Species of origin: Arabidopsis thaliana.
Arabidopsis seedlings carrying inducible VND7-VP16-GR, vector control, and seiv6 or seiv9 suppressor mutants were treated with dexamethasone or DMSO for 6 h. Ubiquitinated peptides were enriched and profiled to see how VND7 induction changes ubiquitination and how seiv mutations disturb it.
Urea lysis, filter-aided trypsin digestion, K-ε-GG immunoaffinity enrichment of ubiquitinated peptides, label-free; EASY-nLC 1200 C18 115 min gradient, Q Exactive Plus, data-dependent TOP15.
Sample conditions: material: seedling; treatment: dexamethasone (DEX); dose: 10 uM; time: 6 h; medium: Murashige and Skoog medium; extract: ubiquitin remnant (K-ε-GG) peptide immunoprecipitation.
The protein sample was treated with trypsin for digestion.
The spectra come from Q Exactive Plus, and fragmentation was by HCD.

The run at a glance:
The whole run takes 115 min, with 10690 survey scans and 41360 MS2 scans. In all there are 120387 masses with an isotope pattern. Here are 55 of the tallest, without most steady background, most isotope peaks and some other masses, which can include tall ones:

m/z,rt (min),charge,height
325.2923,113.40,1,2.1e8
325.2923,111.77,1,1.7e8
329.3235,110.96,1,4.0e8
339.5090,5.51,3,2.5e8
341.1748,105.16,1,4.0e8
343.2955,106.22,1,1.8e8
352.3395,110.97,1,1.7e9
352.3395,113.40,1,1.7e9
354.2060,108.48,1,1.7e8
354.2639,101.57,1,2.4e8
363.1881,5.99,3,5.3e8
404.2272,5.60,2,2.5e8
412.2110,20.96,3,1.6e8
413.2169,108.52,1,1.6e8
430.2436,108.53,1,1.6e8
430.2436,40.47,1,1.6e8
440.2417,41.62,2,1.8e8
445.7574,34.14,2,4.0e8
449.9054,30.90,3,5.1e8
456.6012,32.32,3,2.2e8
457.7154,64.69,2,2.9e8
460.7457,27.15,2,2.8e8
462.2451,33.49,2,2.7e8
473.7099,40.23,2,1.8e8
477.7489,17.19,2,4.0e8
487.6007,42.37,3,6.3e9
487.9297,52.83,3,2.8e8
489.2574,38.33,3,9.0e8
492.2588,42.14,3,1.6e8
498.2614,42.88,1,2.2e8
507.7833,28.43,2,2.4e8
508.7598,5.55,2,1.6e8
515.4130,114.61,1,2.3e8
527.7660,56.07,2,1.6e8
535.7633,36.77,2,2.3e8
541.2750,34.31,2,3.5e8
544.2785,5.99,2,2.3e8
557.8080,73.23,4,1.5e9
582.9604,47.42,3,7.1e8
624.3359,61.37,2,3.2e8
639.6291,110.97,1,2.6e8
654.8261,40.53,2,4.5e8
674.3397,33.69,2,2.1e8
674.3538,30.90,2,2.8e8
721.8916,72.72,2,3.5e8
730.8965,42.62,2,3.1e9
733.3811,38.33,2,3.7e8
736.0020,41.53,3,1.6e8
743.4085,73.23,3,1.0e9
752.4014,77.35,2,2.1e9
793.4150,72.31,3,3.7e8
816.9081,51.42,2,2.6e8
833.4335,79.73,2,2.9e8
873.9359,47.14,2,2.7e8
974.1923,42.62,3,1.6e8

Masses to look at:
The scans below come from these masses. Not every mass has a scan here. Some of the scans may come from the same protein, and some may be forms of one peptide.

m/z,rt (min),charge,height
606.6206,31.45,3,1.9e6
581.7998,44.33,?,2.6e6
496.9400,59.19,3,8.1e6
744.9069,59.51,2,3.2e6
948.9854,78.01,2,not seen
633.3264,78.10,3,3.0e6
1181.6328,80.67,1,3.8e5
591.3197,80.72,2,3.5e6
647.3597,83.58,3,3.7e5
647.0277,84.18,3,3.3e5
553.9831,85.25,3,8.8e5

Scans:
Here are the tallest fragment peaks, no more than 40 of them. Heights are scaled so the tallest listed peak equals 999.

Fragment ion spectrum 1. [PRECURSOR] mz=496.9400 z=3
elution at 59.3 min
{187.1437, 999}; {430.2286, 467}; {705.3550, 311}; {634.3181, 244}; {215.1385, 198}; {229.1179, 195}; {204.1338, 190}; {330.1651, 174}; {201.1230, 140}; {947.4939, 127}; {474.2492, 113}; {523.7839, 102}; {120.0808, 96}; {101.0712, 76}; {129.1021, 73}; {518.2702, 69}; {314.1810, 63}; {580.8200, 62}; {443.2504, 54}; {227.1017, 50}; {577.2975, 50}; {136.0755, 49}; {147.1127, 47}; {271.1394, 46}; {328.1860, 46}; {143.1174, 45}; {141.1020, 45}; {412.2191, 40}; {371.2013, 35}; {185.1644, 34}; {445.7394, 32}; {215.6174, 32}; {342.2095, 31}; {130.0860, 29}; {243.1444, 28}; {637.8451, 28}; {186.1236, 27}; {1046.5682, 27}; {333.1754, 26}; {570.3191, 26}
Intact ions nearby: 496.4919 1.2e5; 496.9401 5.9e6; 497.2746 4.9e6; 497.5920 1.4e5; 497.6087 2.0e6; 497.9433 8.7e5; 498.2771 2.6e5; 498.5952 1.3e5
Assignment: TLDLVK[+114.0429]AGFPEGK
Conf.: secure
Marked peaks: y1 (147.1127), y2 (204.1338), y3 (333.1754), y4 (430.2286), y4++ (215.6174), y5 (577.2975), y6 (634.3181), y7 (705.3550), y8 (947.4939), y8++ (474.2492), y9 (1046.5682), y9++ (523.7839), y11++ (637.8451), b2 (215.1385), b3 (330.1651), b4 (443.2504), y1-H2O (129.1021), y1-NH3 (130.0860), y2-H2O (186.1236), y4-H2O (412.2191), a2 (187.1437), int. LD-CO (201.1230), int. PE (227.1017), int. LD (229.1179), int. K[+114.0429]A (314.1810), int. DLV (328.1860), int. K[+114.0429]AG (371.2013), int. K[+114.0429]AGF (518.2702), int. DLVK[+114.0429] (570.3191), imm(F) (120.0808)

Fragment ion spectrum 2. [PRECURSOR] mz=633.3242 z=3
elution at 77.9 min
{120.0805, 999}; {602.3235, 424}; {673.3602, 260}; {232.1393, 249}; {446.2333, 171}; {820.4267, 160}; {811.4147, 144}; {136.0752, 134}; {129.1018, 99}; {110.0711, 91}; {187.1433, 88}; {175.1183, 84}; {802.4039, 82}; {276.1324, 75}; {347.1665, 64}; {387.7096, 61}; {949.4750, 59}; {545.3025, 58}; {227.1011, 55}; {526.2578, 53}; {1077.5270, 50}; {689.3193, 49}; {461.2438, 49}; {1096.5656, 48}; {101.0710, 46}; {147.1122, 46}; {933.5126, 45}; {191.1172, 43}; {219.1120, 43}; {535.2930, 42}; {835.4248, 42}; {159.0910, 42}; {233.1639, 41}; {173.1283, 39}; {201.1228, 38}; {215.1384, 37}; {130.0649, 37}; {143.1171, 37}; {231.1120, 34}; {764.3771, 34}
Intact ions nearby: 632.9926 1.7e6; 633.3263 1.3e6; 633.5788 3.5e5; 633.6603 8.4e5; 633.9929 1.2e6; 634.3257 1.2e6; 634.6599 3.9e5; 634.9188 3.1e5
Assignment: AGFPEGK[+114.0429]YLFAGVVDGR via the M+1 peak
Conf.: secure
Marked peaks: y1 (175.1183), y2 (232.1393), y3 (347.1665), y4 (446.2333), y5 (545.3025), y6 (602.3235), y7 (673.3602), y8 (820.4267), y9 (933.5126), y10 (1096.5656), y14++ (811.4147), b3 (276.1324), b9 (1077.5270), y14-H2O++ (802.4039), a2 (101.0710), int. FA-CO (191.1172), int. FA (219.1120), int. PE (227.1011), int. PEGK[+114.0429] (526.2578), int. PEGK[+114.0429]Y (689.3193), imm(F) (120.0805), imm(Y) (136.0752)

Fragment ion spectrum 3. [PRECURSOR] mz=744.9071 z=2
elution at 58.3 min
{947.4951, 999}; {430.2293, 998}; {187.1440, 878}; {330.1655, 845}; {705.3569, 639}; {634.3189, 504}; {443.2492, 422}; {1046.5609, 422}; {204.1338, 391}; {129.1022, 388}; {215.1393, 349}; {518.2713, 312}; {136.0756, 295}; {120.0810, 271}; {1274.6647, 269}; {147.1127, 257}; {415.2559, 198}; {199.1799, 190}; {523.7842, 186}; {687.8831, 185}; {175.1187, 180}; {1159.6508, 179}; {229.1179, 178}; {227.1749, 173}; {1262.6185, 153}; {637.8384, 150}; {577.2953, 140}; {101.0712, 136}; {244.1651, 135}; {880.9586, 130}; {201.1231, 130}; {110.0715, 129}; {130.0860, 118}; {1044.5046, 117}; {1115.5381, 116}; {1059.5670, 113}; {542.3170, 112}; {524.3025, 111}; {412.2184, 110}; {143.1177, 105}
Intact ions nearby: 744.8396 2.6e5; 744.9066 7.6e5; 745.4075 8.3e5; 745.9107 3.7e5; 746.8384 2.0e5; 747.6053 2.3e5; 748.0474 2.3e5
Same neutral mass as scan 1, in a different charge state. Shared peaks include scan 1's y4, y5, y6, y7, y8, y9, y9++ and y11++.
Assignment: TLDLVK[+114.0429]AGFPEGK
Conf.: secure
Marked peaks: y1 (147.1127), y2 (204.1338), y4 (430.2293), y5 (577.2953), y6 (634.3189), y7 (705.3569), y8 (947.4951), y9 (1046.5609), y9++ (523.7842), y10 (1159.6508), y11 (1274.6647), y11++ (637.8384), b2 (215.1393), b3 (330.1655), b4 (443.2492), b5 (542.3170), y1-H2O (129.1022), y1-NH3 (130.0860), y4-H2O (412.2184), b5-H2O (524.3025), a2 (187.1440), a4 (415.2559), int. LD-CO (201.1231), int. LD (229.1179), int. K[+114.0429]AGF (518.2713), imm(F) (120.0810)

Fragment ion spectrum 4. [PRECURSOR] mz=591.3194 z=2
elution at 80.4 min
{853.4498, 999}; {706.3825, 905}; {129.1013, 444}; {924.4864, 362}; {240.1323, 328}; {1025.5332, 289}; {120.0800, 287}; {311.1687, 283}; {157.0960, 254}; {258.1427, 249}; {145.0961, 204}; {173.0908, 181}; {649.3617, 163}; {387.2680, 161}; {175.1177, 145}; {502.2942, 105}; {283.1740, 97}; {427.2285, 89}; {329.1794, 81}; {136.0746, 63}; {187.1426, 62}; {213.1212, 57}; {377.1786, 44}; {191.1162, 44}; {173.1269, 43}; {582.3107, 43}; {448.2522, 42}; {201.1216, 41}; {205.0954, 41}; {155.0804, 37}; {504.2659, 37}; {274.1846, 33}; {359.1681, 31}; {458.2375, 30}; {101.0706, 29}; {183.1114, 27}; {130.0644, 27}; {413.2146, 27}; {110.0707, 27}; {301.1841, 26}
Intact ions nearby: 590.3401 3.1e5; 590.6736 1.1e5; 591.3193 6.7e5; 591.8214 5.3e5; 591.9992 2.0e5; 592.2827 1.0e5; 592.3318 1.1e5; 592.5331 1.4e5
Assignment: GVTAFGFDLVR
Conf.: secure
Marked peaks: y1 (175.1177), y2 (274.1846), y3 (387.2680), y4 (502.2942), y5 (649.3617), y6 (706.3825), y7 (853.4498), y7++ (427.2285), y8 (924.4864), y9 (1025.5332), b2 (157.0960), b3 (258.1427), b4 (329.1794), y9-H2O++ (504.2659), b3-H2O (240.1323), b4-H2O (311.1687), b5-H2O (458.2375), a2 (129.1013), a4 (301.1841), prec-H2O++ (582.3107), int. TA-CO (145.0961), int. TA-H2O (155.0804), int. TA (173.0908), int. VT-CO (173.1269), int. VT-H2O (183.1114), int. VT (201.1216), int. FG (205.0954), int. TAFG (377.1786), imm(F) (120.0800)

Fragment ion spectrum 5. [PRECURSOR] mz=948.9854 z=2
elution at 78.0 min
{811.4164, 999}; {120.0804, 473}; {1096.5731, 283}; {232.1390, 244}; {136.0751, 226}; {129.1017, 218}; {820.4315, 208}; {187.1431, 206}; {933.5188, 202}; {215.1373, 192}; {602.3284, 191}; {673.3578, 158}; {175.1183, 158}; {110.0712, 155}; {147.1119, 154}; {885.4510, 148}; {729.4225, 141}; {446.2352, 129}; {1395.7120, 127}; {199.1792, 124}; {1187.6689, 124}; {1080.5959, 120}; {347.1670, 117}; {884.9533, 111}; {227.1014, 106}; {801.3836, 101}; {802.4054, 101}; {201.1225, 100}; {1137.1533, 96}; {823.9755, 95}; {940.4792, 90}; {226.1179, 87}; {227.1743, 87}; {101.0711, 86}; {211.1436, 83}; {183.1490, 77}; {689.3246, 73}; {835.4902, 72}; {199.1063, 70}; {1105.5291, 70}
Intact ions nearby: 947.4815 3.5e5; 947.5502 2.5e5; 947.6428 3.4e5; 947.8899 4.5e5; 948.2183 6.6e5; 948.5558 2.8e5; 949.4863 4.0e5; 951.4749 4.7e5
Assignment: AGFPEGK[+114.0429]YLFAGVVDGR
Conf.: secure
Marked peaks: y1 (175.1183), y2 (232.1390), y3 (347.1670), y4 (446.2352), y6 (602.3284), y7 (673.3578), y8 (820.4315), y9 (933.5188), y10 (1096.5731), y12 (1395.7120), y14++ (811.4164), y15++ (884.9533), b7 (801.3836), y8-H2O (802.4054), a2 (101.0711), prec-NH3++ (940.4792), int. PE-CO (199.1063), int. PE (227.1014), int. PEGK[+114.0429]Y (689.3246), imm(F) (120.0804), imm(Y) (136.0751), y15++ isotope (885.4510)

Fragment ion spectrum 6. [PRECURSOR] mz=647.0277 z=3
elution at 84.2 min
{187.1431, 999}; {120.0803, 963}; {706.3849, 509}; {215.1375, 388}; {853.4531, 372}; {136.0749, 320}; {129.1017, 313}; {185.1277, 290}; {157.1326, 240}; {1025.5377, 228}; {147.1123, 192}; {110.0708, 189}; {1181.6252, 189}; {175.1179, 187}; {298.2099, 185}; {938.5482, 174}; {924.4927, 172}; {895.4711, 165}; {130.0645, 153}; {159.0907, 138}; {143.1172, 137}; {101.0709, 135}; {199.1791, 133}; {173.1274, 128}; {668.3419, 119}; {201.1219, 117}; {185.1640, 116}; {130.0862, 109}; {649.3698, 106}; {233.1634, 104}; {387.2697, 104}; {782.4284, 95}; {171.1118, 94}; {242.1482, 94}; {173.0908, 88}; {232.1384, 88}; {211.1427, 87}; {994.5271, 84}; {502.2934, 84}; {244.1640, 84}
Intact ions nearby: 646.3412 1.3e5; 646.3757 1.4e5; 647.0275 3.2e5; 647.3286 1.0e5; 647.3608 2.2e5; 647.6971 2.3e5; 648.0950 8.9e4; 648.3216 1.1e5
Compared with scan 4, this peptide measures about 757.44 Da heavier. Shared peaks include scan 4's y1, y3, y4, y5, y6, y7, y8 and y9.
Assignment: TLTSLK[+114.0429]GVTAFGFDLVR
Conf.: secure
Marked peaks: y1 (175.1179), y3 (387.2697), y4 (502.2934), y5 (649.3698), y6 (706.3849), y7 (853.4531), y8 (924.4927), y9 (1025.5377), y11 (1181.6252), b2 (215.1375), a2 (187.1431), int. TA (173.0908), int. SL-CO (173.1274), int. SL (201.1219), imm(F) (120.0803)

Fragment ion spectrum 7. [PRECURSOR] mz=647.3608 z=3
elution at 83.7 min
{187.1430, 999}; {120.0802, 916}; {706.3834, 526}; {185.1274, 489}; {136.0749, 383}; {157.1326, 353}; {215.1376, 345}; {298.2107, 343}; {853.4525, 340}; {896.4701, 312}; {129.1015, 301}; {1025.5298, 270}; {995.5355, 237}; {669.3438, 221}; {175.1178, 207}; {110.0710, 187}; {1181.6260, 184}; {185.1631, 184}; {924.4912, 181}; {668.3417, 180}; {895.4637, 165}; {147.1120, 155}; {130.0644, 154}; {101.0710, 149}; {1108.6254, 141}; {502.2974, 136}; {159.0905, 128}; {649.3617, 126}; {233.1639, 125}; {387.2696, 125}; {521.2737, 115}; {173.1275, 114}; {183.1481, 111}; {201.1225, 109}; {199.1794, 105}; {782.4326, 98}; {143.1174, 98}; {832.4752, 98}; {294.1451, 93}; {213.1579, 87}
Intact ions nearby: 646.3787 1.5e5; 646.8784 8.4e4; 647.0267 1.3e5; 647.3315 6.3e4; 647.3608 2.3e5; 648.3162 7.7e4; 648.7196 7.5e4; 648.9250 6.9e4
Assignment: TLTSLK[+114.0429]GVTAFGFDLVR via the M+1 peak
Conf.: secure
Marked peaks: y1 (175.1178), y3 (387.2696), y4 (502.2974), y5 (649.3617), y6 (706.3834), y7 (853.4525), y8 (924.4912), y9 (1025.5298), y11 (1181.6260), b2 (215.1376), a2 (187.1430), int. SL-CO (173.1275), int. LV-CO (185.1631), int. SL (201.1225), int. LV (213.1579), imm(F) (120.0802)

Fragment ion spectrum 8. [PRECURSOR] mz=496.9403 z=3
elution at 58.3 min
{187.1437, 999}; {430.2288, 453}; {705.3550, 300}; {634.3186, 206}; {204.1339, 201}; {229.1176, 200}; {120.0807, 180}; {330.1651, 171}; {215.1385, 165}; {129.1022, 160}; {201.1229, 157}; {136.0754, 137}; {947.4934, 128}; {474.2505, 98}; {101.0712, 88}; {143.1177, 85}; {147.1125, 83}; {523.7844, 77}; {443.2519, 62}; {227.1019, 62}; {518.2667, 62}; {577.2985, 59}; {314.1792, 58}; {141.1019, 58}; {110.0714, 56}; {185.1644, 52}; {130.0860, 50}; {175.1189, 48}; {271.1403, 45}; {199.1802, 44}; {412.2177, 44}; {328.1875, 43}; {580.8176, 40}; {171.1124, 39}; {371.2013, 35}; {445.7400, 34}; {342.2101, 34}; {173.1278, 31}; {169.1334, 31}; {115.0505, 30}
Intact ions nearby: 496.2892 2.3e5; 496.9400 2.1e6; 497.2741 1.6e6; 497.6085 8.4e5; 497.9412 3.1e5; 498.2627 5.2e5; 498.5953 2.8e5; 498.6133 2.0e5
The same neutral mass as scan 3, at another charge and at about the same time. The peaks in common include scan 3's y1, y2, y4, y5, y6, y7, y8 and y9++.
Assignment: TLDLVK[+114.0429]AGFPEGK
Conf.: secure
Marked peaks: y1 (147.1125), y2 (204.1339), y4 (430.2288), y5 (577.2985), y6 (634.3186), y7 (705.3550), y8 (947.4934), y8++ (474.2505), y9++ (523.7844), b2 (215.1385), b3 (330.1651), b4 (443.2519), y1-H2O (129.1022), y1-NH3 (130.0860), y4-H2O (412.2177), a2 (187.1437), int. LD-CO (201.1229), int. PE (227.1019), int. LD (229.1176), int. K[+114.0429]A (314.1792), int. DLV (328.1875), int. VK[+114.0429] (342.2101), int. K[+114.0429]AG (371.2013), imm(F) (120.0807)

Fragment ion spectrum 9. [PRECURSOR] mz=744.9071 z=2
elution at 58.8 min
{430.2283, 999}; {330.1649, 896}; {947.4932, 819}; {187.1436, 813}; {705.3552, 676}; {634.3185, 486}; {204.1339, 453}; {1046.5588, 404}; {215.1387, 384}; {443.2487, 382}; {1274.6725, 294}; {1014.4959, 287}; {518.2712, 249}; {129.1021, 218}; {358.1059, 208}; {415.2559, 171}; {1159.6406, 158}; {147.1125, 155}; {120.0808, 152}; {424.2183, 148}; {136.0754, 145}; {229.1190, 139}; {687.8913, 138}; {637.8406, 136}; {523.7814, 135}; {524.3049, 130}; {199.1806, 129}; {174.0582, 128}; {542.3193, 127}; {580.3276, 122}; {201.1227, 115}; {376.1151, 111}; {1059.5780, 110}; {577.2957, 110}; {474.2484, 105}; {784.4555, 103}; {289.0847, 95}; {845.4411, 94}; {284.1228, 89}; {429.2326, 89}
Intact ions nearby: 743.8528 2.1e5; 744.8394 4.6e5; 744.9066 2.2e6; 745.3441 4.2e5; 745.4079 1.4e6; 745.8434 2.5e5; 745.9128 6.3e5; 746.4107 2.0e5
The same precursor as scan 3. Shared peaks include that scan's y6, y7, y8, y9, y9++, y10, y11 and y11++.
Assignment: TLDLVK[+114.0429]AGFPEGK
Conf.: secure
Marked peaks: y1 (147.1125), y2 (204.1339), y4 (430.2283), y5 (577.2957), y6 (634.3185), y7 (705.3552), y8 (947.4932), y8++ (474.2484), y9 (1046.5588), y9++ (523.7814), y10 (1159.6406), y10++ (580.3276), y11 (1274.6725), y11++ (637.8406), b2 (215.1387), b3 (330.1649), b4 (443.2487), b5 (542.3193), b6 (784.4555), b9 (1059.5780), y1-H2O (129.1021), b5-H2O (524.3049), a2 (187.1436), a4 (415.2559), int. LD-CO (201.1227), int. LD (229.1190), int. PEG (284.1228), int. K[+114.0429]AGF (518.2712), imm(F) (120.0808)

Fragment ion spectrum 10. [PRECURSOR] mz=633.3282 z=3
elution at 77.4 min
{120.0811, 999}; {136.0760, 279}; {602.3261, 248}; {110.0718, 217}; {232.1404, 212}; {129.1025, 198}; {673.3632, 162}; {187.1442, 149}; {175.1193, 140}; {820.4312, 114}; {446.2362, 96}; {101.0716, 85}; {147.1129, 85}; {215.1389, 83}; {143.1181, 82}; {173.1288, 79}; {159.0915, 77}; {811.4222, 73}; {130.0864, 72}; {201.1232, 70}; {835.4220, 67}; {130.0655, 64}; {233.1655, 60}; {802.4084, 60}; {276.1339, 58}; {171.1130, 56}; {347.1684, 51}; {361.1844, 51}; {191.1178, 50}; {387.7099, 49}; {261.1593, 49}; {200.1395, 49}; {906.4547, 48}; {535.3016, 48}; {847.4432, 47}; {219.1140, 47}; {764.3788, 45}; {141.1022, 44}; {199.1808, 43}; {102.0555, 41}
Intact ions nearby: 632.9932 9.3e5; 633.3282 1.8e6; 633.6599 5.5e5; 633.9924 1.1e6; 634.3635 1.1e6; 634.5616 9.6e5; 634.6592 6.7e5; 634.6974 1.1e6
Assignment: AGFPEGK[+114.0429]YLFAGVVDGR via the M+1 peak
Conf.: secure
Marked peaks: y1 (175.1193), y2 (232.1404), y3 (347.1684), y4 (446.2362), y6 (602.3261), y7 (673.3632), y8 (820.4312), y14++ (811.4222), b3 (276.1339), a2 (101.0716), int. FA-CO (191.1178), int. FA (219.1140), int. LF-CO (233.1655), int. LF (261.1593), int. PEGK[+114.0429]YL (802.4084), imm(E) (102.0555), imm(F) (120.0811), imm(Y) (136.0760)

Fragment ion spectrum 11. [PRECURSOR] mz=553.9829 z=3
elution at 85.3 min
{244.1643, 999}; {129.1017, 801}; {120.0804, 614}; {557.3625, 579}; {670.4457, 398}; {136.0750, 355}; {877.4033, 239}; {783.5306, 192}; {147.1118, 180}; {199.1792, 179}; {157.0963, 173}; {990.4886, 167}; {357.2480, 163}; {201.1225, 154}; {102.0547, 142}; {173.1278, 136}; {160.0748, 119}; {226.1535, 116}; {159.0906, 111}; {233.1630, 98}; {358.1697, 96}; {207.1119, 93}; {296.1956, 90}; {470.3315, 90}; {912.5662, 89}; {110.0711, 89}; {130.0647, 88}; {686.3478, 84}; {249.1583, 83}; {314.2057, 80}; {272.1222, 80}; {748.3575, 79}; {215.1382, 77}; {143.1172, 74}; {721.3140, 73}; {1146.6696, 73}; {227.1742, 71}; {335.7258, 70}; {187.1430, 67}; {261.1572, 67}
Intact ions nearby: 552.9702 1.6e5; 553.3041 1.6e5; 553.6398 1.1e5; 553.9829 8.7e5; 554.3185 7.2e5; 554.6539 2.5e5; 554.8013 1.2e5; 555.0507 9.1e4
Assignment: GVDK[+114.0429]SFELLSLLPK
Conf.: secure
Marked peaks: y1 (147.1118), y2 (244.1643), y3 (357.2480), y4 (470.3315), y5 (557.3625), y6 (670.4457), y6++ (335.7258), y7 (783.5306), y8 (912.5662), y10 (1146.6696), b2 (157.0963), b3 (272.1222), b6 (748.3575), b7 (877.4033), b8 (990.4886), y2-H2O (226.1535), a2 (129.1017), int. LS-CO (173.1278), int. LL-CO (199.1792), int. LS (201.1225), int. LL (227.1742), int. LLS-H2O (296.1956), int. LLS (314.2057), int. DK[+114.0429] (358.1697), imm(E) (102.0547), imm(F) (120.0804)

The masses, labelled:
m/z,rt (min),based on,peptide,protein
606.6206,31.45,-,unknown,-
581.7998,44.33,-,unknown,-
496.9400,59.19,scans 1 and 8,TLDLVK[+114.0429]AGFPEGK,MS1
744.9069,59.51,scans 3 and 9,TLDLVK[+114.0429]AGFPEGK,MS1
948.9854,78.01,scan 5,AGFPEGK[+114.0429]YLFAGVVDGR,MS1
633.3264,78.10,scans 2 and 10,AGFPEGK[+114.0429]YLFAGVVDGR via the M+1 peak,MS1
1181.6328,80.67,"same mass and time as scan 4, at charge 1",GVTAFGFDLVR,MS1 (or a close relative)
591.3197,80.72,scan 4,GVTAFGFDLVR,MS1 (or a close relative)
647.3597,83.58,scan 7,TLTSLK[+114.0429]GVTAFGFDLVR via the M+1 peak,MS1 (or a close relative)
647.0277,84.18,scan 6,TLTSLK[+114.0429]GVTAFGFDLVR,MS1 (or a close relative)
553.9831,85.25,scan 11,GVDK[+114.0429]SFELLSLLPK,MS1

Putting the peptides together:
- Scans 1, 2, 3, 4, 5, 6, 7, 8, 9, 10 and 11: 5 peptides of 5-methyltetrahydropteroyltriglutamate--homocysteine methyltransferase 1 (MS1, O50008). These scans cover residues 170-183, 254-270 and 274-296 of its 765 residues. 2 of the peptides could also come from a close relative.